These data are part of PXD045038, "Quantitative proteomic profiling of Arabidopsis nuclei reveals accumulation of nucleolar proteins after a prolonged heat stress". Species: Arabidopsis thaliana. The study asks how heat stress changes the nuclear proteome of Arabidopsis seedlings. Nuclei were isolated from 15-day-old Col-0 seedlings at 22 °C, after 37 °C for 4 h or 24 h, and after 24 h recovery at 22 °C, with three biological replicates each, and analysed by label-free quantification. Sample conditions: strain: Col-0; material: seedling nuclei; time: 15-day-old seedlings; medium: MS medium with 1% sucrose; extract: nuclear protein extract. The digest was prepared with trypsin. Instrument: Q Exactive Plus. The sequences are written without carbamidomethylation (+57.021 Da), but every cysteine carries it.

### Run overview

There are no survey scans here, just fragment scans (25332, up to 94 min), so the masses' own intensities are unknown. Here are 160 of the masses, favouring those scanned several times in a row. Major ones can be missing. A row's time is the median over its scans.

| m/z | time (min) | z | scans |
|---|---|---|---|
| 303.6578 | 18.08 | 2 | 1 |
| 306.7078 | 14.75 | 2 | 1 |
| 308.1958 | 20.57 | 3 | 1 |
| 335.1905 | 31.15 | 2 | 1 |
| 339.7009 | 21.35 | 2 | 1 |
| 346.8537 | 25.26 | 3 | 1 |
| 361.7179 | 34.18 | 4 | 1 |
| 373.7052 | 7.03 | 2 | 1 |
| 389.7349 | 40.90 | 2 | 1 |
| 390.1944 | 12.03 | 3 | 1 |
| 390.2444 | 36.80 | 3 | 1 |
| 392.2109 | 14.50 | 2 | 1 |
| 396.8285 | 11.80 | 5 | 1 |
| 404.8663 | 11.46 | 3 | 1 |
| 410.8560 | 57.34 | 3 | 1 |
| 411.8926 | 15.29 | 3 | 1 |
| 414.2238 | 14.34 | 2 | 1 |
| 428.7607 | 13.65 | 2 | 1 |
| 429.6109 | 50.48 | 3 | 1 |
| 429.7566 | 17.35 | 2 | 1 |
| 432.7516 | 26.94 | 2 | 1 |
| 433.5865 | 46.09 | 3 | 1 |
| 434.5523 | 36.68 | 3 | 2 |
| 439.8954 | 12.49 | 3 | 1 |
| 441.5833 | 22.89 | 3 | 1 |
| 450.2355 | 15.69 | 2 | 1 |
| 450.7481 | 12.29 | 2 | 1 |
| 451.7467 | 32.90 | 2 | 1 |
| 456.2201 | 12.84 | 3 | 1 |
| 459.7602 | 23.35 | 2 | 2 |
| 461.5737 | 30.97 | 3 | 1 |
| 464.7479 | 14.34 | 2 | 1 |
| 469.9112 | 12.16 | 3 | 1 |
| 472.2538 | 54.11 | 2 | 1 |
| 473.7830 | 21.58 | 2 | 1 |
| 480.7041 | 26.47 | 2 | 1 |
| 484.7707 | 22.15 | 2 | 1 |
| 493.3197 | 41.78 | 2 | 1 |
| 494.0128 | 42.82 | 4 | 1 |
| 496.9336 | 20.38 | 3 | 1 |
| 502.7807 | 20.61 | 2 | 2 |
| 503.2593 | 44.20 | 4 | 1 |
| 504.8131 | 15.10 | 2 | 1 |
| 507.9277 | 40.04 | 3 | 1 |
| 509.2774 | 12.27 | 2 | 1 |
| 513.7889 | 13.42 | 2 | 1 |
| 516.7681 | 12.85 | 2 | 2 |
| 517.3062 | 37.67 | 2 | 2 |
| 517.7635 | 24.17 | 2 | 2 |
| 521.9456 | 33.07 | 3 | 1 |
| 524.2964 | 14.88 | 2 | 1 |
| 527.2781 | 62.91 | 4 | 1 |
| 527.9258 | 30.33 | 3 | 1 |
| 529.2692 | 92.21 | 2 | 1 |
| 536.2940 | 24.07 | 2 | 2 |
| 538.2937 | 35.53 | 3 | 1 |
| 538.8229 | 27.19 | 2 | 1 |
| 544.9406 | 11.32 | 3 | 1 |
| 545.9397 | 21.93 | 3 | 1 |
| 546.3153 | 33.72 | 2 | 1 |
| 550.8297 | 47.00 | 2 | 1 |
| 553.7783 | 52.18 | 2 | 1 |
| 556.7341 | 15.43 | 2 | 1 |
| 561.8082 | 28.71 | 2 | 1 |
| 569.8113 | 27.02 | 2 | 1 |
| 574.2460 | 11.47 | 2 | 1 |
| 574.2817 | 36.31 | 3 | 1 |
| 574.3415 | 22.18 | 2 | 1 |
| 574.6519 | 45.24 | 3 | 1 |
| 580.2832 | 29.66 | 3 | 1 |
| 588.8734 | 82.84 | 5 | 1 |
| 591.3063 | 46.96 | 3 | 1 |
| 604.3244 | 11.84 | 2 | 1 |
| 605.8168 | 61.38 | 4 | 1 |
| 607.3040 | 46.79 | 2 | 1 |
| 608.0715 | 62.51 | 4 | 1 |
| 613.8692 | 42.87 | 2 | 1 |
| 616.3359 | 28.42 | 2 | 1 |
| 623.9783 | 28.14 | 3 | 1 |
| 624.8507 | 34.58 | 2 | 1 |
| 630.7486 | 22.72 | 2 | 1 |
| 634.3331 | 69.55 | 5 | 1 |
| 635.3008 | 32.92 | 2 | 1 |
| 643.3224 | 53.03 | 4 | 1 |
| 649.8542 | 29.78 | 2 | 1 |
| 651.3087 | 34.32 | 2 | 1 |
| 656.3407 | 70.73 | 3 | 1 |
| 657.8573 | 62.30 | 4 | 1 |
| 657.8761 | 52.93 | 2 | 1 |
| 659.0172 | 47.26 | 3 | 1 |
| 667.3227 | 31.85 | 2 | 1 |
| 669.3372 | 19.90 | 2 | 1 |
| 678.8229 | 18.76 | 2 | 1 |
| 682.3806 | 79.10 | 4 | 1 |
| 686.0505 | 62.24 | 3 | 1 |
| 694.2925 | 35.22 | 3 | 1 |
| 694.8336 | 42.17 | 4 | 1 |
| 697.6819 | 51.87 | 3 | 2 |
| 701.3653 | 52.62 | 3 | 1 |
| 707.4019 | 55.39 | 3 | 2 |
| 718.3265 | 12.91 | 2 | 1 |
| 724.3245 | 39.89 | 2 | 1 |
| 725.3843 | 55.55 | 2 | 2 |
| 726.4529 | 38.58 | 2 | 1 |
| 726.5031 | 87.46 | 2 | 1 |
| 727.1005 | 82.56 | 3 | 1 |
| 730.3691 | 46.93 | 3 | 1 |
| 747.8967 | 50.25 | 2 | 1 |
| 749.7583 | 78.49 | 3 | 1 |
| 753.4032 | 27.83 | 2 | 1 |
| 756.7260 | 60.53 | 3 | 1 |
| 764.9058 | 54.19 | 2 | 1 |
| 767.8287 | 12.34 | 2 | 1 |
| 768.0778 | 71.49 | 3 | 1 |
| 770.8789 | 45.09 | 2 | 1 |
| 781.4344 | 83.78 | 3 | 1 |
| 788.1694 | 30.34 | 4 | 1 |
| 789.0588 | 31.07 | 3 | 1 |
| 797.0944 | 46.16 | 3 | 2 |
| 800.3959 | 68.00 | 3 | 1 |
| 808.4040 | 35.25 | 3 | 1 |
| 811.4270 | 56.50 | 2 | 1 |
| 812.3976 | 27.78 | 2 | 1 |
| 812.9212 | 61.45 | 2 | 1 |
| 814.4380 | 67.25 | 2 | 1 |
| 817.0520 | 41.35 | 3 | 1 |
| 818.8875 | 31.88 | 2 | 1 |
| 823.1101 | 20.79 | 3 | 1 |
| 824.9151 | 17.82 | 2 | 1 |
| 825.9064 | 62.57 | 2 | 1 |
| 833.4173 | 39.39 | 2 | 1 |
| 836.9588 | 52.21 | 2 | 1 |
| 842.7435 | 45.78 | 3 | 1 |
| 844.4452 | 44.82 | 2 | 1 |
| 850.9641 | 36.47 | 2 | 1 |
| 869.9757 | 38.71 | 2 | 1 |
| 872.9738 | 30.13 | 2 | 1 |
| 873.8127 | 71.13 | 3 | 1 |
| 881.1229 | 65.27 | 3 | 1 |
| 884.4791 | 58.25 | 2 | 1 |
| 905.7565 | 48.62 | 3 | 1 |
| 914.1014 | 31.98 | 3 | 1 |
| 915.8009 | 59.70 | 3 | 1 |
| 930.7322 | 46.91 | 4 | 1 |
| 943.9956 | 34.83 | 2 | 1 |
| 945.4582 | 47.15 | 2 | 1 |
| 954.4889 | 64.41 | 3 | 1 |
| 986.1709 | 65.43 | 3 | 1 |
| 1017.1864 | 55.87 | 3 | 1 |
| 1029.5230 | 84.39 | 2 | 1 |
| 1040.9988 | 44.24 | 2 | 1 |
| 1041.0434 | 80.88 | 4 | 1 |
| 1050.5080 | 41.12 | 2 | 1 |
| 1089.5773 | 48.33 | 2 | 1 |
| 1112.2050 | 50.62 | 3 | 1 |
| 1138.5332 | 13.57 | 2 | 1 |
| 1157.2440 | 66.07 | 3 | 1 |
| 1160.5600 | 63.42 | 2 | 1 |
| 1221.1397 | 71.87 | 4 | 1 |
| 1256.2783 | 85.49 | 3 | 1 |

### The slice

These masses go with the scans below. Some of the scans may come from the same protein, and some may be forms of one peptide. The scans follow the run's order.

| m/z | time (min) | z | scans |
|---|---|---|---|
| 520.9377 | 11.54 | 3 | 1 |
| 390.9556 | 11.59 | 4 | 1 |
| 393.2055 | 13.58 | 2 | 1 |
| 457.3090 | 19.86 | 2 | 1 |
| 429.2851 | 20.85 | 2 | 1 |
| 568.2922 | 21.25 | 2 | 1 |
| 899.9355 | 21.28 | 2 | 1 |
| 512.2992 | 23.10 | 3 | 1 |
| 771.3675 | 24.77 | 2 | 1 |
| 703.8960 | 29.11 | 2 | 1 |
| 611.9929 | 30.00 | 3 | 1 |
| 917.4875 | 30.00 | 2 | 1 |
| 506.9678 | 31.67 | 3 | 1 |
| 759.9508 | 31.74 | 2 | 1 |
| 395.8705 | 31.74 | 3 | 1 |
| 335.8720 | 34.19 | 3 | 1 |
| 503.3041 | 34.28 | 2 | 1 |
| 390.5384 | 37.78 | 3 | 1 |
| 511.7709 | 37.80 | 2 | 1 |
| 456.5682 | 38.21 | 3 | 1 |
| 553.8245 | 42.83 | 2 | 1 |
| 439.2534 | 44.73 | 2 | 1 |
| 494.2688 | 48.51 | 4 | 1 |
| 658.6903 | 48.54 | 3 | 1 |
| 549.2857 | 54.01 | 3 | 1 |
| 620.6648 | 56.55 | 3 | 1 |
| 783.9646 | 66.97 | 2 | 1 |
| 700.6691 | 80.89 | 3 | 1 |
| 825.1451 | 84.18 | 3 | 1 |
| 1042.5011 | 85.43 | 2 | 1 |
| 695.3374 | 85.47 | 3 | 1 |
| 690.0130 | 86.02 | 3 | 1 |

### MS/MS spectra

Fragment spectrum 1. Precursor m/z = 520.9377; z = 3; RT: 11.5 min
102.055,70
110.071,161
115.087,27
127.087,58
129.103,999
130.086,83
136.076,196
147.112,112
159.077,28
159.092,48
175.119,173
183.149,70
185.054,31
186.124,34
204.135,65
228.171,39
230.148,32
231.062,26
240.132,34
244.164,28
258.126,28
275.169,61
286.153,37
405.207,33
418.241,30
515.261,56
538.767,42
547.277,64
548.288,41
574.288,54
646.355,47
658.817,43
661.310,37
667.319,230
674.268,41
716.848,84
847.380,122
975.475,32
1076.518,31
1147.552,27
Potential peptides:
* KVWATKGEEQEAGK | 0.99
Identified fragments:
147.112  y1 +K
204.135  y2 +G
275.169  y3 +A
661.310  y6 +EQE
847.380  y8 +GE
975.475  y9 +K
1076.518  y10 +T
538.767  y10++
1147.552  y11 +A
574.288  y11++
667.319  y12++ +W
716.848  y13++ +V
228.171  b2 +KV
129.103  y1-H2O
130.086  y1-NH3
186.124  y2-H2O
258.126  y5-NH3++
658.817  y12-NH3++
515.261  precursor-NH3+++
102.055  immonium E
159.092  immonium W

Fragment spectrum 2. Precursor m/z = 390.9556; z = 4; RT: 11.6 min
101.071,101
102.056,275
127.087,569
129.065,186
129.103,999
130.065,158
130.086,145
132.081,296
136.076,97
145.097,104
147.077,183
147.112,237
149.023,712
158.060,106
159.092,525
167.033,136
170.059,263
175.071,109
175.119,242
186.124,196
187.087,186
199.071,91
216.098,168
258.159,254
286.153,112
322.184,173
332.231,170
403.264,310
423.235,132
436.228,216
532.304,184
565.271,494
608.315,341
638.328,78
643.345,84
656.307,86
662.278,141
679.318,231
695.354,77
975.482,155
Potential peptides:
* VWATKGEEQEAGKK | 0.99
Identified fragments:
147.112  y1 +K
332.231  y3 +GK
403.264  y4 +A
532.304  y5 +E
975.482  y9
638.328  y12++ +ATK
286.153  b2 +VW
643.345  b6
322.184  b6++
129.103  y1-H2O
130.086  y1-NH3
258.159  a2
101.071  immonium Q
102.056  immonium E
159.092  immonium W

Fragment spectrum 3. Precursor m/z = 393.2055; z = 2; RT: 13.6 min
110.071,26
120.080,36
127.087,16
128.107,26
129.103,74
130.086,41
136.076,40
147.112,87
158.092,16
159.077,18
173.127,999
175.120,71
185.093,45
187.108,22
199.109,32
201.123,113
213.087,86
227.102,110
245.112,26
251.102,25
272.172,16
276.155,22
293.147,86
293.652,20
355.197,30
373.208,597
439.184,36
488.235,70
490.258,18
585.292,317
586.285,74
Potential peptides:
* SLPDPEK | 0.99
Identified fragments:
147.112  y1 +K
276.155  y2 +E
373.208  y3 +P
488.235  y4 +D
585.292  y5 +P
293.147  y5++
201.123  b2 +SL
129.103  y1-H2O
130.086  y1-NH3
355.197  y3-H2O
173.127  a2
185.093  PD-CO internal
199.109  PE-CO internal
213.087  PD internal
227.102  PE internal
439.184  PDPE internal

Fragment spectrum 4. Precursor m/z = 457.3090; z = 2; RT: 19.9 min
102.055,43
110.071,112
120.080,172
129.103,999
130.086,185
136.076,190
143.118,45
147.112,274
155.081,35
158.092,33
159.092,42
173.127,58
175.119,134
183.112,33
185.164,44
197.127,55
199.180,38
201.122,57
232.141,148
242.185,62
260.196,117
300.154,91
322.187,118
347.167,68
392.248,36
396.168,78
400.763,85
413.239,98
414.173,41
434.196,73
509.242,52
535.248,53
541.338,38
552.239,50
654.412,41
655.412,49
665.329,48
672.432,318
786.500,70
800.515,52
Potential peptides:
* LKAEVIIK | 0.90
* IKTTPLLK | 0.05
Another sequence also explains some of the peaks.
Identified fragments (first sequence):
147.112  y1 +K
260.196  y2 +I
672.432  y6
800.515  y7 +K
400.763  y7++
242.185  b2 +LK
541.338  b5 +AEV
654.412  b6 +I
129.103  y1-H2O
130.086  y1-NH3
655.412  y6-NH3
392.248  y7-NH3++
300.154  AEV internal
413.239  AEVI internal
102.055  immonium E
Likely also present: EFHIYM[Oxidation]TSDGR/3 at m/z 457.87, with y1 175.119, y2 232.141, y3 347.167, b3 414.173, y4 434.196, y5 535.248

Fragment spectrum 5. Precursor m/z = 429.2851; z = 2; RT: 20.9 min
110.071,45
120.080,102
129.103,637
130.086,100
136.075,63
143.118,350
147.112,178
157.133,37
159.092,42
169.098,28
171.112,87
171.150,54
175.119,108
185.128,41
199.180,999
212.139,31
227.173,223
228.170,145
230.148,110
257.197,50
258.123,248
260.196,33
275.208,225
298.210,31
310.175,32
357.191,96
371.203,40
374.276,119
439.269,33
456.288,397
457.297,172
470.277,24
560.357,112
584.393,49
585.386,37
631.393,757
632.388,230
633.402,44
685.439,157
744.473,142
Potential peptides:
* LIAWVKK | 0.99
Identified fragments:
147.112  y1 +K
275.208  y2 +K
374.276  y3 +V
560.357  y4 +W
631.393  y5 +A
744.473  y6 +I
227.173  b2 +LI
298.210  b3 +A
129.103  y1-H2O
130.086  y1-NH3
257.197  y2-H2O
199.180  a2
157.133  IA-CO internal
185.128  IA internal
228.170  VK internal
258.123  AW internal
357.191  AWV internal
470.277  IAWV internal
159.092  immonium W

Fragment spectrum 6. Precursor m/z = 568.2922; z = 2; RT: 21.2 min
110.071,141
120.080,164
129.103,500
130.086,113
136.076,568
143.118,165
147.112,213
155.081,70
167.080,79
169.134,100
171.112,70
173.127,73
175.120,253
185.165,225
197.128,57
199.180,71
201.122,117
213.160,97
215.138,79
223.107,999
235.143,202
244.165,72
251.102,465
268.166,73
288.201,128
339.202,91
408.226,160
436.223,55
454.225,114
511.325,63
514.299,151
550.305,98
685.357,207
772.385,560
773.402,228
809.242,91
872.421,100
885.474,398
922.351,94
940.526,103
Potential peptides:
* SYLSGNPEIR | 0.99
Identified fragments:
175.120  y1 +R
288.201  y2 +I
514.299  y4 +PE
685.357  y6 +GN
772.385  y7 +S
885.474  y8 +L
251.102  b2 +SY
223.107  a2
173.127  LS-CO internal
201.122  LS internal
454.225  NPEI internal
136.076  immonium Y

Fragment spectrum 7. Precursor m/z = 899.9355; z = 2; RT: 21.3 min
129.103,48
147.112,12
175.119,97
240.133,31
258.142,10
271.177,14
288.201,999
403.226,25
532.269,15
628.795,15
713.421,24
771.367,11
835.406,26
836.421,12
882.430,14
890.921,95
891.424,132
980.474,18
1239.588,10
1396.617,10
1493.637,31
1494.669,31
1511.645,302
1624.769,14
Potential peptides:
* EKGVEFEYREEDLR | 0.99
Identified fragments:
175.119  y1 +R
288.201  y2 +L
403.226  y3 +D
532.269  y4 +E
980.474  y7 +YRE
628.795  y9++ +FE
771.367  y12++ +GVE
835.406  y13++ +K
258.142  b2 +EK
1396.617  b11
1511.645  b12 +D
271.177  y2-NH3
240.133  b2-H2O
1493.637  b12-H2O
890.921  precursor-H2O++
891.424  precursor-NH3++

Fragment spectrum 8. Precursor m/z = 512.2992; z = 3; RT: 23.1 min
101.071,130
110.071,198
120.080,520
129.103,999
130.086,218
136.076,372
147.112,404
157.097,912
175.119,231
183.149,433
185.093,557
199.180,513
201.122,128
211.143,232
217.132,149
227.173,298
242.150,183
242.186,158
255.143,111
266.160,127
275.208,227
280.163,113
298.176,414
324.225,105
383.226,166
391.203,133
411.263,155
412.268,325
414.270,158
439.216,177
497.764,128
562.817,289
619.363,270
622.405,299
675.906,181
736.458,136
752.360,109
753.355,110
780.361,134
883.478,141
Potential peptides:
* SPLLLQM[Oxidation]NPIHKK | 0.99
Identified fragments:
147.112  y1 +K
275.208  y2 +K
412.268  y3 +H
622.405  y5 +PI
736.458  y6 +N
883.478  y7 +M[Oxidation]
562.817  y9++ +LQ
619.363  y10++ +L
675.906  y11++ +L
185.093  b2 +SP
298.176  b3 +L
411.263  b4 +L
129.103  y1-H2O
130.086  y1-NH3
497.764  y8-NH3++
280.163  b3-H2O
157.097  a2
183.149  PL-CO internal
211.143  PL internal
242.150  LQ internal
266.160  HK internal
101.071  immonium Q
110.071  immonium H

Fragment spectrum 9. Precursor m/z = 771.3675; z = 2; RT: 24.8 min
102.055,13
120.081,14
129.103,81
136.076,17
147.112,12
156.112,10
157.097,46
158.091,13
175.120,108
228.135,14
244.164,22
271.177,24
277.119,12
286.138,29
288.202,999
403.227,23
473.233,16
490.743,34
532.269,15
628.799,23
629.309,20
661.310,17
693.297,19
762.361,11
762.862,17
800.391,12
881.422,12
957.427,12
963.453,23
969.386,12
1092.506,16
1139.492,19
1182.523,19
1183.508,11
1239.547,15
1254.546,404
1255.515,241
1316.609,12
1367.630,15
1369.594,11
Compared with scan 7, this peptide measures about 257.14 Da lighter. The peaks in common include scan 7's y1, y2, y3, y4 and y9++. Moved by the same mass: that scan's b11 to 1139.492 (b9 here).
Potential peptides:
* GVEFEYREEDLR | 0.99
Identified fragments:
175.120  y1 +R
288.202  y2 +L
403.227  y3 +D
532.269  y4 +E
661.310  y5 +E
490.743  y7++ +YR
628.799  y9++ +FE
157.097  b2 +GV
286.138  b3 +E
881.422  b7
1139.492  b9 +EE
1254.546  b10 +D
1367.630  b11 +L
158.091  y1-NH3
271.177  y2-NH3
800.391  y6-NH3
963.453  y7-NH3
1092.506  y8-NH3
1239.547  y9-NH3
129.103  a2
762.361  precursor-H2O++
762.862  precursor-NH3++
277.119  EF internal
102.055  immonium E
120.081  immonium F
136.076  immonium Y

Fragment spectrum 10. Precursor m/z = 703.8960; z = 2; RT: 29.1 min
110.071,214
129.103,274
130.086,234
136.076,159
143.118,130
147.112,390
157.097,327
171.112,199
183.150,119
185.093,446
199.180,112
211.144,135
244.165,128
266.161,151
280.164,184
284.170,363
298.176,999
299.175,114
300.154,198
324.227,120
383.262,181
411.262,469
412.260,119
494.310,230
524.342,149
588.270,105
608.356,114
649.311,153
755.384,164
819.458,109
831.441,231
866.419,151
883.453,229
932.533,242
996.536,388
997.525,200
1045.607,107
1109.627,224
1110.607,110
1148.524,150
Compared with scan 8, this peptide measures about 128.10 Da lighter. Recurring here: that scan's b2, b3, b4 and y1. Moved by the same mass: that scan's y3 to 284.170 (y2 here), y5 to 494.310 (y4 here), y6 to 608.356 (y5 here), y7 to 755.384 (y6 here).
Potential peptides:
* SPLLLQM[Oxidation]NPIHK | 0.99
Identified fragments:
147.112  y1 +K
284.170  y2 +H
494.310  y4 +PI
608.356  y5 +N
755.384  y6 +M[Oxidation]
883.453  y7 +Q
996.536  y8 +L
1109.627  y9 +L
185.093  b2 +SP
298.176  b3 +L
411.262  b4 +L
524.342  b5 +L
129.103  y1-H2O
130.086  y1-NH3
266.161  y2-H2O
866.419  y7-NH3
932.533  y8-CH4SO
280.164  b3-H2O
157.097  a2
183.150  PL-CO internal
211.144  PL internal
324.227  PLL internal
110.071  immonium H

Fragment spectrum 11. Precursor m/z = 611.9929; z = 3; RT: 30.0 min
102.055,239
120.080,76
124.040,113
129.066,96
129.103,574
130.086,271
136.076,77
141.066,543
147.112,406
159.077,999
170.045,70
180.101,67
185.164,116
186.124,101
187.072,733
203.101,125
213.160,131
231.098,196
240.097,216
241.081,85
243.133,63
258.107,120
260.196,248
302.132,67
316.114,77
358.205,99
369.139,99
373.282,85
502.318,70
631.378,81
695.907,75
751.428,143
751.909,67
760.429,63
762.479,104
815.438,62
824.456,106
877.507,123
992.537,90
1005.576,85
Potential peptides:
* GEEQEAGKKDFIEILK | 0.99
Identified fragments:
147.112  y1 +K
260.196  y2 +L
373.282  y3 +I
502.318  y4 +E
762.479  y6 +FI
877.507  y7 +D
631.378  y11++
695.907  y12++ +E
824.456  y14++ +EQ
187.072  b2 +GE
316.114  b3 +E
129.103  y1-H2O
130.086  y1-NH3
751.428  y13-NH3++
815.438  y14-H2O++
159.077  a2
129.066  AG internal
186.124  GK internal
240.097  EQ-H2O internal
243.133  IE internal
258.107  EQ internal
102.055  immonium E
120.080  immonium F

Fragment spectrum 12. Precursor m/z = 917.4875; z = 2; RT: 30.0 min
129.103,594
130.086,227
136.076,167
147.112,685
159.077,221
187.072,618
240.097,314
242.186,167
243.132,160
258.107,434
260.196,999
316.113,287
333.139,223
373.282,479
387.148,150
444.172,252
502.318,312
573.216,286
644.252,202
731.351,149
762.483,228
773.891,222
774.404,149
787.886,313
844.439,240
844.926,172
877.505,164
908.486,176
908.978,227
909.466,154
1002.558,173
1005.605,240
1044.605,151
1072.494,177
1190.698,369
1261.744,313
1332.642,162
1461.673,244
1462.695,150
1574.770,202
The same neutral mass as scan 11, at another charge and at about the same time. Recurring here: that scan's b2, b3, y1, y2, y3, y4, y6 and y7.
Potential peptides:
* GEEQEAGKKDFIEILK | 0.99
Identified fragments:
147.112  y1 +K
260.196  y2 +L
373.282  y3 +I
502.318  y4 +E
762.483  y6 +FI
877.505  y7 +D
1005.605  y8 +K
1190.698  y10 +GK
1261.744  y11 +A
187.072  b2 +GE
316.113  b3 +E
444.172  b4 +Q
573.216  b5 +E
644.252  b6 +A
1072.494  b10
1332.642  b12 +FI
1461.673  b13 +E
731.351  b13++
1574.770  b14 +I
787.886  b14++
844.439  b15++ +L
129.103  y1-H2O
130.086  y1-NH3
242.186  y2-H2O
159.077  a2
908.486  precursor-H2O++
908.978  precursor-NH3++
240.097  EQ-H2O internal
243.132  IE internal
258.107  EQ internal
387.148  EEQ internal

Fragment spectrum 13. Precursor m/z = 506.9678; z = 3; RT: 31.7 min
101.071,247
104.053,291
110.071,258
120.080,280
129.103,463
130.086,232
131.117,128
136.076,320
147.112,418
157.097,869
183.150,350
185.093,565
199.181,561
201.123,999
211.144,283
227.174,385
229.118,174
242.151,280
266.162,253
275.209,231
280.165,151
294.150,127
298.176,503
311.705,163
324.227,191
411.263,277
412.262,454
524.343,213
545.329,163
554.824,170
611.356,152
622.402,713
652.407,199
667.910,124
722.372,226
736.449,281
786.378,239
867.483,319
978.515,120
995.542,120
Compared with scan 8, the neutral mass is about 15.99 Da lighter. The peaks in common include scan 8's b2, b3, b4, y1, y2, y3, y5 and y6. Moved by the same mass, divided by the ion's charge: that scan's y7 to 867.483, y9++ to 554.824, y10++ to 611.356, y11++ to 667.910.
Potential peptides:
* SPLLLQMNPIHKK | 0.99
Identified fragments:
147.112  y1 +K
275.209  y2 +K
412.262  y3 +H
622.402  y5 +PI
311.705  y5++
736.449  y6 +N
867.483  y7 +M
995.542  y8 +Q
554.824  y9++ +L
611.356  y10++ +L
667.910  y11++ +L
185.093  b2 +SP
298.176  b3 +L
411.263  b4 +L
524.343  b5 +L
652.407  b6 +Q
129.103  y1-H2O
130.086  y1-NH3
978.515  y8-NH3
280.165  b3-H2O
157.097  a2
183.150  PL-CO internal
199.181  LL-CO internal
211.144  PL internal
227.174  LL internal
242.151  LQ internal
266.162  HK internal
324.227  PLL internal
101.071  immonium Q
104.053  immonium M
110.071  immonium H

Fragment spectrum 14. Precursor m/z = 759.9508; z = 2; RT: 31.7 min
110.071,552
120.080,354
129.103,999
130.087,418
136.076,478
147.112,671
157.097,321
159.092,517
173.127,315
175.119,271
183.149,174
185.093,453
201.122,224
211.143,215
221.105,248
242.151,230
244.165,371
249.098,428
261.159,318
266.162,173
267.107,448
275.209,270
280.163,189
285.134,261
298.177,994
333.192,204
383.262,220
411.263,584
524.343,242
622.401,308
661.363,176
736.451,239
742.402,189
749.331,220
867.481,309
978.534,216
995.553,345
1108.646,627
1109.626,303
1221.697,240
The same neutral mass as scan 13, in a different charge state and at about the same time. Shared peaks include scan 13's b4, b5, y1, y2, y5, y6, y7 and y8.
Potential peptides:
* SPLLLQMNPIHKK | 0.99
Identified fragments:
147.112  y1 +K
275.209  y2 +K
622.401  y5 +PIH
736.451  y6 +N
867.481  y7 +M
995.553  y8 +Q
1108.646  y9 +L
1221.697  y10 +L
185.093  b2 +SP
298.177  b3 +L
411.263  b4 +L
524.343  b5 +L
129.103  y1-H2O
130.087  y1-NH3
978.534  y8-NH3
280.163  b3-H2O
157.097  a2
183.149  PL-CO internal
211.143  PL internal
242.151  LQ internal
266.162  HK internal
110.071  immonium H

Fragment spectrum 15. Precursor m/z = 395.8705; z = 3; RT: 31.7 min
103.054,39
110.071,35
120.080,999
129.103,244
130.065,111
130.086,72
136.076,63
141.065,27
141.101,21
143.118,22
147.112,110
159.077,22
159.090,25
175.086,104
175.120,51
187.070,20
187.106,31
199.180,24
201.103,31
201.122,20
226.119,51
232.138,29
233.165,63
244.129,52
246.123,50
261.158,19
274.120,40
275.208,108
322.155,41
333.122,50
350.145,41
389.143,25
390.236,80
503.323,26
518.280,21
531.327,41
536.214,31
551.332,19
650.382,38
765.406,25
Potential peptides:
* FW[Oxidation]ADFIDKK | 0.75
* none of these | 0.25
Identified fragments:
147.112  y1 +K
275.208  y2 +K
390.236  y3 +D
503.323  y4 +I
650.382  y5 +F
765.406  y6 +D
350.145  b2 +FW[Oxidation]
536.214  b4 +AD
129.103  y1-H2O
130.086  y1-NH3
187.106  y3-NH3++
322.155  a2
159.077  AD-CO internal
187.070  AD internal
233.165  FI-CO internal
244.129  DK internal
246.123  W[Oxidation]A-CO internal
261.158  FI internal
274.120  W[Oxidation]A internal
389.143  W[Oxidation]AD internal
120.080  immonium F
159.090  immonium W

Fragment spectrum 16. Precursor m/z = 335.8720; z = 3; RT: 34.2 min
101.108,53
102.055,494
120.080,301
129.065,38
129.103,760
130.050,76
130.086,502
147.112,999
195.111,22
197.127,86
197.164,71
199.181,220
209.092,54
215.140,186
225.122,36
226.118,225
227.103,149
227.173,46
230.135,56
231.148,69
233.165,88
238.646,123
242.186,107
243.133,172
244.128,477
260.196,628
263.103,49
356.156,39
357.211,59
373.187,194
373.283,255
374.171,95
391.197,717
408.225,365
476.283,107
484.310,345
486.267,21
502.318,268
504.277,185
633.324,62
Compared with scan 11, this peptide measures about 828.36 Da lighter. The peaks in common include scan 11's y1, y2, y3 and y4.
Potential peptides:
* KDFIEILK | 0.99
Identified fragments:
147.112  y1 +K
260.196  y2 +L
373.283  y3 +I
502.318  y4 +E
244.128  b2 +KD
391.197  b3 +F
504.277  b4 +I
633.324  b5 +E
129.103  y1-H2O
130.086  y1-NH3
242.186  y2-H2O
484.310  y4-H2O
226.118  b2-H2O
227.103  b2-NH3
373.187  b3-H2O
374.171  b3-NH3
486.267  b4-H2O
101.108  a1
476.283  a4
199.181  IL-CO internal
215.140  IE-CO internal
225.122  IE-H2O internal
227.173  IL internal
243.133  IE internal
263.103  DF internal
102.055  immonium E
120.080  immonium F

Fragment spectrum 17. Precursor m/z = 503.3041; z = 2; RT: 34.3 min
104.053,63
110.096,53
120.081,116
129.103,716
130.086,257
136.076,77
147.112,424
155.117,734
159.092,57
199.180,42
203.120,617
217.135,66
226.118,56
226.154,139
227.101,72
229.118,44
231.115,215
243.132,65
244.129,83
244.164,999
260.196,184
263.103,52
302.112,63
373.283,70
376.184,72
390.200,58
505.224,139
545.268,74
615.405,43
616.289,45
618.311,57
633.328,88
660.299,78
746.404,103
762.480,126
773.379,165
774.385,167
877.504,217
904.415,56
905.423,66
The same neutral mass as scan 16, in a different charge state and at about the same time. Recurring here: that scan's b2, b5, y1, y2 and y3.
Potential peptides:
* KDFIEILK | 0.99
Identified fragments:
147.112  y1 +K
260.196  y2 +L
373.283  y3 +I
615.405  y5 +IE
762.480  y6 +F
877.504  y7 +D
244.129  b2 +KD
633.328  b5 +FIE
746.404  b6 +I
129.103  y1-H2O
130.086  y1-NH3
226.118  b2-H2O
227.101  b2-NH3
616.289  b5-NH3
376.184  DFI internal
390.200  FIE internal
120.081  immonium F

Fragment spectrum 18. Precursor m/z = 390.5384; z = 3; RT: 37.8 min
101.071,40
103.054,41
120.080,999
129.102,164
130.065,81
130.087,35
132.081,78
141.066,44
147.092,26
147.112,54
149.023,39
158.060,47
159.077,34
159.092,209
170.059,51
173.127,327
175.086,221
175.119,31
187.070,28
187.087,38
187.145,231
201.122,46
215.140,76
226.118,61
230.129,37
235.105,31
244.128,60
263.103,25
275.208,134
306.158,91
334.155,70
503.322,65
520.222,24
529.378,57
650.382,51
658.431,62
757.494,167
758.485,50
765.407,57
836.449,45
Potential peptides:
* FWADFIDKK | 0.99
Identified fragments:
147.112  y1 +K
275.208  y2 +K
503.322  y4 +ID
650.382  y5 +F
765.407  y6 +D
836.449  y7 +A
334.155  b2 +FW
520.222  b4 +AD
129.102  y1-H2O
130.087  y1-NH3
306.158  a2
159.077  AD-CO internal
187.070  AD internal
235.105  DF-CO internal
244.128  DK internal
263.103  DF internal
120.080  immonium F
159.092  immonium W

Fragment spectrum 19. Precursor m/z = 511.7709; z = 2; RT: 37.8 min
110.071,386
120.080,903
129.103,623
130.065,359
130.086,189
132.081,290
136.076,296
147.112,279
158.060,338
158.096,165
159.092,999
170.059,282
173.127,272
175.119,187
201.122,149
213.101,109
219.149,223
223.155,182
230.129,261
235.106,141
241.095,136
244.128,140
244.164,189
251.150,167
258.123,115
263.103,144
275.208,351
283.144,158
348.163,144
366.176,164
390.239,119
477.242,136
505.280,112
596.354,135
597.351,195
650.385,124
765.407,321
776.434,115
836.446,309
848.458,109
Relative to scan 18, the neutral mass is about 147.07 Da lighter. The peaks in common include that scan's y1, y2, y5, y6 and y7.
Potential peptides:
* WADFIDKK | 0.99
Identified fragments:
147.112  y1 +K
275.208  y2 +K
390.239  y3 +D
650.385  y5 +FI
765.407  y6 +D
836.446  y7 +A
258.123  b2 +WA
129.103  y1-H2O
130.086  y1-NH3
230.129  a2
120.080  immonium F
159.092  immonium W

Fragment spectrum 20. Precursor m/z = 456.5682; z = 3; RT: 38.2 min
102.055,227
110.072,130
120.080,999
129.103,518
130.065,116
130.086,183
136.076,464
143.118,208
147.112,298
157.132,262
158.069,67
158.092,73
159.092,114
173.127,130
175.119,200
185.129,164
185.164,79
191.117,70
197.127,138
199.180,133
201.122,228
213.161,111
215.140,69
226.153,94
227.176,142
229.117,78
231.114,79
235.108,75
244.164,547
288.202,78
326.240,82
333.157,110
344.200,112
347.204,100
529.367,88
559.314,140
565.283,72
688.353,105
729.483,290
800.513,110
Potential peptides:
* FANFSIESEVPK | 0.90
Identified fragments:
147.112  y1 +K
244.164  y2 +P
559.314  y5 +SEV
688.353  y6 +E
333.157  b3 +FAN
129.103  y1-H2O
130.086  y1-NH3
191.117  a2
102.055  immonium E
120.080  immonium F

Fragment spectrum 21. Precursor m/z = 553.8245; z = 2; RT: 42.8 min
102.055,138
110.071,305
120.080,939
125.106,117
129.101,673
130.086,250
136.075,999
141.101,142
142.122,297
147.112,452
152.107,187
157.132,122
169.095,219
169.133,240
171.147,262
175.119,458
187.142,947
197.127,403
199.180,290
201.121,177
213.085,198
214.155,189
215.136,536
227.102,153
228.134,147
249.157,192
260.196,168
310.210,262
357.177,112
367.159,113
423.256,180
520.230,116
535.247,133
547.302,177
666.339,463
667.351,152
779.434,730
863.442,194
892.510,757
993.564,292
Potential peptides:
* LTILNEYLK | 0.99
Identified fragments:
147.112  y1 +K
260.196  y2 +L
423.256  y3 +Y
666.339  y5 +NE
779.434  y6 +L
892.510  y7 +I
993.564  y8 +T
215.136  b2 +LT
129.101  y1-H2O
130.086  y1-NH3
197.127  b2-H2O
310.210  b3-H2O
667.351  b6-NH3
187.142  a2
228.134  LN internal
357.177  LNE internal
102.055  immonium E
136.075  immonium Y

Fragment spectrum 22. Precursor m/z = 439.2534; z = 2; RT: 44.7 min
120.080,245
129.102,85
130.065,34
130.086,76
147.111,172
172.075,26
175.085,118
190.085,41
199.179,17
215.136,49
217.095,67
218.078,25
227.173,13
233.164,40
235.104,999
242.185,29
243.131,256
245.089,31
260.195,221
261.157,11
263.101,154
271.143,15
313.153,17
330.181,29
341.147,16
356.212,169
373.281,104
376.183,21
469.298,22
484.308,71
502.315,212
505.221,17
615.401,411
Compared with scan 17, this peptide measures about 128.10 Da lighter. The peaks in common include scan 17's y1, y2, y3 and y5. Moved by the same mass: that scan's b5 to 505.221 (b4 here).
Potential peptides:
* DFIEILK | 0.99
Identified fragments:
147.111  y1 +K
260.195  y2 +L
373.281  y3 +I
502.315  y4 +E
615.401  y5 +I
263.101  b2 +DF
376.183  b3 +I
505.221  b4 +E
129.102  y1-H2O
130.086  y1-NH3
242.185  y2-H2O
484.308  y4-H2O
245.089  b2-H2O
235.104  a2
199.179  IL-CO internal
215.136  IE-CO internal
227.173  IL internal
233.164  FI-CO internal
243.131  IE internal
261.157  FI internal
356.212  IEI internal
469.298  IEIL internal
120.080  immonium F

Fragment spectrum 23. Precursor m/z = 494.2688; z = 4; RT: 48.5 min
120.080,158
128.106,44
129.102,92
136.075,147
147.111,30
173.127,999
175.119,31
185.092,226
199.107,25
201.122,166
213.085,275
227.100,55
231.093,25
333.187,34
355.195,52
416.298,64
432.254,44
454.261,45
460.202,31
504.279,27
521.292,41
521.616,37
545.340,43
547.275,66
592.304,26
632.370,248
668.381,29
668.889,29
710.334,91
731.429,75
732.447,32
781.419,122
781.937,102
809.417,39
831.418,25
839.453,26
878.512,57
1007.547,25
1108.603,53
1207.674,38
Potential peptides:
* SLPDPEKVTEFVSELRK | 0.99
Identified fragments:
147.111  y1 +K
416.298  y3 +LR
545.340  y4 +E
632.370  y5 +S
731.429  y6 +V
878.512  y7 +F
1007.547  y8 +E
504.279  y8++
1108.603  y9 +T
1207.674  y10 +V
668.381  y11++ +K
781.419  y13++ +PE
521.292  y13+++
201.122  b2 +SL
129.102  y1-H2O
173.127  a2
185.092  PD-CO internal
199.107  PE-CO internal
213.085  PD internal
227.100  PE internal
355.195  PEK internal
454.261  PEKV internal
120.080  immonium F
Likely also present: DSSVAVIVYDVASR/3 at m/z 494.26, with y1 175.119, y3 333.187, y4 432.254, b5 460.202, y7 809.417

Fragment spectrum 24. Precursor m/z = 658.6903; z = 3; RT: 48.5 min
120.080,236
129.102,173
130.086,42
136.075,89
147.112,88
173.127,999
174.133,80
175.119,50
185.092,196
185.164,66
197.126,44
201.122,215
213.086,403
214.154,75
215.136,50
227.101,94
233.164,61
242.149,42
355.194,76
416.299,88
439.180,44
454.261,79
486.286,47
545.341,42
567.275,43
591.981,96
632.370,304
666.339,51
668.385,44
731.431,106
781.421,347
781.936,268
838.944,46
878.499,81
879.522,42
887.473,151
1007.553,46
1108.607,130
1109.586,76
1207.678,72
Same neutral mass as scan 23, at another charge and at about the same time. Shared peaks include scan 23's y5, y6, y7, y8, y9, y10, y11++ and y13++.
Potential peptides:
* SLPDPEKVTEFVSELRK | 0.99
Identified fragments:
147.112  y1 +K
416.299  y3 +LR
545.341  y4 +E
632.370  y5 +S
731.431  y6 +V
878.499  y7 +F
1007.553  y8 +E
1108.607  y9 +T
1207.678  y10 +V
668.385  y11++ +K
781.421  y13++ +PE
838.944  y14++ +D
887.473  y15++ +P
591.981  y15+++
201.122  b2 +SL
129.102  y1-H2O
130.086  y1-NH3
173.127  a2
185.092  PD-CO internal
213.086  PD internal
227.101  PE internal
355.194  PEK internal
439.180  PDPE internal
567.275  PDPEK internal
120.080  immonium F

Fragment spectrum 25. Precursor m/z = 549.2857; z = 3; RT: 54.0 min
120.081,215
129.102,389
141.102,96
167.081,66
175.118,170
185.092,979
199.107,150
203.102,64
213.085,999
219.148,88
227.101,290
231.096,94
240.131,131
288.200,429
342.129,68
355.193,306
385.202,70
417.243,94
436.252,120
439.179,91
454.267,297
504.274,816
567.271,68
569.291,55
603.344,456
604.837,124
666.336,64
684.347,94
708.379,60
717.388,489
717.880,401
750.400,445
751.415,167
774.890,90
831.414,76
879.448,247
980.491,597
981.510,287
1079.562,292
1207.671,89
Potential peptides:
* PDPEKVTEFVSELR | 0.99
Identified fragments:
175.118  y1 +R
288.200  y2 +L
417.243  y3 +E
504.274  y4 +S
603.344  y5 +V
750.400  y6 +F
879.448  y7 +E
980.491  y8 +T
1079.562  y9 +V
1207.671  y10 +K
717.388  y12++ +PE
774.890  y13++ +D
213.085  b2 +PD
439.179  b4 +PE
567.271  b5 +K
666.336  b6 +V
708.379  y12-H2O++
185.092  a2
199.107  PE-CO internal
203.102  TE-CO internal
227.101  PE internal
231.096  TE internal
342.129  DPE internal
355.193  PEK internal
684.347  PEKVTE internal
120.081  immonium F

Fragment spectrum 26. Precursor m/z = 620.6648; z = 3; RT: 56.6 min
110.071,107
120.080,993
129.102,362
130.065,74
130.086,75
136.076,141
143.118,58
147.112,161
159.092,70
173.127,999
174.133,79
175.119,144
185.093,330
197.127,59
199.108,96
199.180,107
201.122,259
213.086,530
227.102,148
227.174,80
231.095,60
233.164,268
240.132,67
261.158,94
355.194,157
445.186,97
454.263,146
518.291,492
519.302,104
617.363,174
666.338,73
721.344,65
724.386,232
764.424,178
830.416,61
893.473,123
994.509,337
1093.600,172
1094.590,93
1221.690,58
Relative to scan 23, the neutral mass is about 114.07 Da lighter. The peaks in common include that scan's b2. Moved by the same mass: scan 23's y5 to 518.291 (y4 here), y6 to 617.363 (y5 here), y7 to 764.424 (y6 here), y8 to 893.473 (y7 here), y9 to 994.509 (y8 here).
Potential peptides:
* SLPDPEKVTEFVSE[Methyl]LR | 0.85
* none of these | 0.15
Identified fragments:
175.119  y1 +R
518.291  y4 +SE[Methyl]L
617.363  y5 +V
764.424  y6 +F
893.473  y7 +E
994.509  y8 +T
1093.600  y9 +V
1221.690  y10 +K
724.386  y12++ +PE
201.122  b2 +SL
173.127  a2
185.093  PD-CO internal
199.108  PE-CO internal
213.086  PD internal
227.102  PE internal
355.194  PEK internal
454.263  PEKV internal
120.080  immonium F

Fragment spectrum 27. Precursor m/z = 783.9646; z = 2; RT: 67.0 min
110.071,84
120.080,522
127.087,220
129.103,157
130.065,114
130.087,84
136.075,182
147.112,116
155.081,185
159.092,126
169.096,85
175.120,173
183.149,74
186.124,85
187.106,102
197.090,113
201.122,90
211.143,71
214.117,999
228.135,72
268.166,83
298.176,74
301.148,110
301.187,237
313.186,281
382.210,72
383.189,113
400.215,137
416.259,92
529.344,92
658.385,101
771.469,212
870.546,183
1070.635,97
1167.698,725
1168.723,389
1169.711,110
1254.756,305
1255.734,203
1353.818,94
Potential peptides:
* VNVSPSLVLELLQR | 0.99
Identified fragments:
175.120  y1 +R
416.259  y3 +LQ
529.344  y4 +L
658.385  y5 +E
771.469  y6 +L
870.546  y7 +V
1167.698  y10 +PSL
1254.756  y11 +S
1353.818  y12 +V
214.117  b2 +VN
313.186  b3 +V
400.215  b4 +S
197.090  b2-NH3
382.210  b4-H2O
383.189  b4-NH3
186.124  a2
169.096  VS-H2O internal
187.106  VS internal
201.122  SL internal
298.176  PSL internal
301.148  NVS internal

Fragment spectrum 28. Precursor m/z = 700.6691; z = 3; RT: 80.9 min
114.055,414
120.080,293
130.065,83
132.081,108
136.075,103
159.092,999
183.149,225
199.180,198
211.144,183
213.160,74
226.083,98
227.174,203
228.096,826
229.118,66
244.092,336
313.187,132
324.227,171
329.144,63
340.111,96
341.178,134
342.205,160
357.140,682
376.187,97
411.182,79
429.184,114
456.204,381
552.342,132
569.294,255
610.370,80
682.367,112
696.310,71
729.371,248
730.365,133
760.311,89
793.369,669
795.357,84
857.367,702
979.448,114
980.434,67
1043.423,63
Potential peptides:
* [Acetyl]-ANEVILLDFWPSM[Oxidation]FGM[Oxidation]R | 0.99
Identified fragments:
760.311  y6
857.367  y7 +P
429.184  y7++
1043.423  y8 +W
114.055  b1 +[Acetyl]-A
228.096  b2 +N
357.140  b3 +E
456.204  b4 +V
569.294  b5 +I
682.367  b6 +L
696.310  y6-CH4SO
793.369  y7-CH4SO
979.448  y8-CH4SO
340.111  b3-NH3
329.144  a3
199.180  IL-CO internal
213.160  VI internal
226.083  NE-H2O internal
227.174  IL internal
229.118  EV internal
244.092  NE internal
376.187  LDF internal
120.080  immonium F
159.092  immonium W

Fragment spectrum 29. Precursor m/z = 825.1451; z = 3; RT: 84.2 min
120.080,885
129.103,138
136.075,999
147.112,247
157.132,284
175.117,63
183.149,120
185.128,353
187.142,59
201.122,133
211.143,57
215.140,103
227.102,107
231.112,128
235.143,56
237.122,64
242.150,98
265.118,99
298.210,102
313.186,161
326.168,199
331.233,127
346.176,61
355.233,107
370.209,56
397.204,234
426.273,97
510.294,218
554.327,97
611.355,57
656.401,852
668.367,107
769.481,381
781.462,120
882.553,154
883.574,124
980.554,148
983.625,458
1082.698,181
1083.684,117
Potential peptides:
* AIIGAGAGGLAGAFTYVTLLPLDAIK | 0.99
Identified fragments:
147.112  y1 +K
331.233  y3 +AI
656.401  y6 +PLD
769.481  y7 +L
882.553  y8 +L
983.625  y9 +T
1082.698  y10 +V
185.128  b2 +AI
298.210  b3 +I
355.233  b4 +G
426.273  b5 +A
554.327  b7 +GA
611.355  b8 +G
668.367  b9 +G
781.462  b10 +L
980.554  b13 +AGA
129.103  y1-H2O
157.132  a2
183.149  LP-CO internal
187.142  TL-CO internal
201.122  VT internal
211.143  LP internal
215.140  TL internal
237.122  TY-CO internal
242.150  IGA internal
265.118  TY internal
313.186  LAGA internal
326.168  PLD internal
510.294  PLDAI internal
120.080  immonium F
136.075  immonium Y

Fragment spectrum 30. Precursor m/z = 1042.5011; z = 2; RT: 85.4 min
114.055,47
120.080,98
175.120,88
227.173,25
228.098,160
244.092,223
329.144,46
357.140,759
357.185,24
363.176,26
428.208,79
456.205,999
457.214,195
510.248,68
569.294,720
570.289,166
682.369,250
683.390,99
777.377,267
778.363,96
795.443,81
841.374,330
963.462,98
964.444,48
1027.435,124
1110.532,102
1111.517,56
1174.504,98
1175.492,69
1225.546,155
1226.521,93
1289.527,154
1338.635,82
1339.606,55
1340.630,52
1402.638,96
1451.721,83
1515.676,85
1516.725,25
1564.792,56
Relative to scan 28, the neutral mass is about 16.00 Da lighter. The peaks in common include scan 28's b1, b2, b3, b4, b5 and b6. Shifted by that mass: scan 28's y7 to 841.374, y8 to 1027.435.
Potential peptides:
* [Acetyl]-ANEVILLDFWPSM[Oxidation]FGMR | 0.98
Identified fragments:
175.120  y1 +R
363.176  y3 +GM
510.248  y4 +F
841.374  y7 +PSM[Oxidation]
1027.435  y8 +W
1174.504  y9 +F
1289.527  y10 +D
1402.638  y11 +L
114.055  b1 +[Acetyl]-A
228.098  b2 +N
357.140  b3 +E
456.205  b4 +V
569.294  b5 +I
682.369  b6 +L
1225.546  y10-CH4SO
1338.635  y11-CH4SO
1564.792  y13-CH4SO
329.144  a3
227.173  IL internal
244.092  NE internal
120.080  immonium F

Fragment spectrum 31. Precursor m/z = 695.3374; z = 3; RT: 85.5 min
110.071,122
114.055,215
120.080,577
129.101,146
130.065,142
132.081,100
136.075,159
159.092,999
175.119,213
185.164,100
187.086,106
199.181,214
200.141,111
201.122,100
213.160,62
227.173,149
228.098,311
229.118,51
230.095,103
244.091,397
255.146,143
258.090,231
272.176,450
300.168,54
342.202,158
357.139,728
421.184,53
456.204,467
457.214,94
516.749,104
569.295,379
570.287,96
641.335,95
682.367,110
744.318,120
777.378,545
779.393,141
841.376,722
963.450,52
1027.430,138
Same neutral mass as scan 30, in a different charge state and at about the same time. Shared peaks include scan 30's b2, b3, b4, b5, b6, y1, y7 and y8.
Potential peptides:
* [Acetyl]-ANEVILLDFWPSM[Oxidation]FGMR | 0.70
* [Acetyl]-ANEVILLDFWPSMFGM[Oxidation]R | 0.30
Localization is not certain.
Identified fragments (first sequence):
175.119  y1 +R
744.318  y6
841.376  y7 +P
421.184  y7++
1027.430  y8 +W
114.055  b1 +[Acetyl]-A
228.098  b2 +N
357.139  b3 +E
456.204  b4 +V
569.295  b5 +I
682.367  b6 +L
963.450  y8-CH4SO
185.164  VI-CO internal
199.181  IL-CO internal
201.122  EV-CO internal
213.160  VI internal
227.173  IL internal
229.118  EV internal
244.091  NE internal
342.202  EVI internal
120.080  immonium F
159.092  immonium W

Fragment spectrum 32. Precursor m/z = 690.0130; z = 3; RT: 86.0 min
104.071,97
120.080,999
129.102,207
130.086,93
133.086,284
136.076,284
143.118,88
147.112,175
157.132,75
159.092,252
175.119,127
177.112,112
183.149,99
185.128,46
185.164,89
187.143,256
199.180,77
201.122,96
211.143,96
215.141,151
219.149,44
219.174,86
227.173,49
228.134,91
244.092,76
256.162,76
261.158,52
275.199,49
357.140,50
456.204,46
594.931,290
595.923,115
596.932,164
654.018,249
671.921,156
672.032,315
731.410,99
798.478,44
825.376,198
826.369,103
Compared with scan 30, this peptide measures about 15.97 Da lighter. Recurring here: scan 30's b3, b4 and y1.
Potential peptides:
* [Acetyl]-ANEVILLDFWPSMFGMR | 0.90
Identified fragments:
175.119  y1 +R
825.376  y7
357.140  b3 +[Acetyl]-ANE
456.204  b4 +V
120.080  immonium F
159.092  immonium W

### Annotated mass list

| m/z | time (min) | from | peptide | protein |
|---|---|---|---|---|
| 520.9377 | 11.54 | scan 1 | KVWATKGEEQEAGK | GSTU19 |
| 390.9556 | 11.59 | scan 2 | VWATKGEEQEAGKK | GSTU19 |
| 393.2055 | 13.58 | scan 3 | SLPDPEK | GSTU19 |
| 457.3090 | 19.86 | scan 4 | LKAEVIIK | AP4M |
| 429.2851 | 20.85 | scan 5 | LIAWVKK | GSTU19 |
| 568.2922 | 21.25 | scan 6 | SYLSGNPEIR | AP4M |
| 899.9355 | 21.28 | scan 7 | EKGVEFEYREEDLR | GSTU19 |
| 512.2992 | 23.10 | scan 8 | SPLLLQM[Oxidation]NPIHKK | GSTU19 (or a close relative) |
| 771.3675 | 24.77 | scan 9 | GVEFEYREEDLR | GSTU19 |
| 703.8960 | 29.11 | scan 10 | SPLLLQM[Oxidation]NPIHK | GSTU19 (or a close relative) |
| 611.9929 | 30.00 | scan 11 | GEEQEAGKKDFIEILK | GSTU19 |
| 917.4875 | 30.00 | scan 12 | GEEQEAGKKDFIEILK | GSTU19 |
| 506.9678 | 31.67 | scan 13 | SPLLLQMNPIHKK | GSTU19 (or a close relative) |
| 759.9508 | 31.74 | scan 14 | SPLLLQMNPIHKK | GSTU19 (or a close relative) |
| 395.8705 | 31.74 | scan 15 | FW[Oxidation]ADFIDKK (uncertain) | GSTU19 (or a close relative), if the peptide is right |
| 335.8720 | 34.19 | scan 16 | KDFIEILK | GSTU19 |
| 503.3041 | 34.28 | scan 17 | KDFIEILK | GSTU19 |
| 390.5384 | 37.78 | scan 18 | FWADFIDKK | GSTU19 (or a close relative) |
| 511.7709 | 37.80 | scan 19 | WADFIDKK | GSTU19 (or a close relative) |
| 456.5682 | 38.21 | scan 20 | FANFSIESEVPK | GSTU19 |
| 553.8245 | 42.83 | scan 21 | LTILNEYLK | MFL1 |
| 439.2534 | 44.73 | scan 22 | DFIEILK | GSTU19 |
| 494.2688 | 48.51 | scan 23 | SLPDPEKVTEFVSELRK | GSTU19 |
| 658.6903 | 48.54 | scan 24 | SLPDPEKVTEFVSELRK | GSTU19 |
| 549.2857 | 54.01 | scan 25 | PDPEKVTEFVSELR | GSTU19 |
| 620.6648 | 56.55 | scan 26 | SLPDPEKVTEFVSE[Methyl]LR | GSTU19 |
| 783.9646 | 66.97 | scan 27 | VNVSPSLVLELLQR | AP4M |
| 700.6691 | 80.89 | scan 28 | [Acetyl]-ANEVILLDFWPSM[Oxidation]FGM[Oxidation]R | GSTU19 |
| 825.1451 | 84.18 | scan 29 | AIIGAGAGGLAGAFTYVTLLPLDAIK | MFL1 |
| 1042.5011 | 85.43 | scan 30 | [Acetyl]-ANEVILLDFWPSM[Oxidation]FGMR | GSTU19 |
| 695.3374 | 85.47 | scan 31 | [Acetyl]-ANEVILLDFWPSM[Oxidation]FGMR (site uncertain) | GSTU19 |
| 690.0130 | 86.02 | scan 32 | [Acetyl]-ANEVILLDFWPSMFGMR | GSTU19 |

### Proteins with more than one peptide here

- Scans 1, 2, 3, 5, 7, 8, 9, 10, 11, 12, 13, 14, 16, 17, 18, 19, 20, 22, 23, 24, 25, 26, 28, 30, 31 and 32: 18 peptides of Glutathione S-transferase U19 (GSTU19, Q9ZRW8). These scans cover residues 2-18, 25-38, 41-53, 97-105, 112-133, 170-188 and 198-214 of its 219 residues. 4 of the peptides could also come from a close relative. Scan 15 may belong here too.
- Scans 4, 6 and 27: 3 peptides of AP-4 complex subunit mu (AP4M, Q9SB50). These scans cover residues 75-88, 218-227 and 312-319 of its 451 residues.
- Scans 21 and 29: 2 peptides of Protein MITOFERRINLIKE 1, chloroplastic (MFL1, Q9FHX2). These scans cover residues 114-139 and 391-399 of its 412 residues.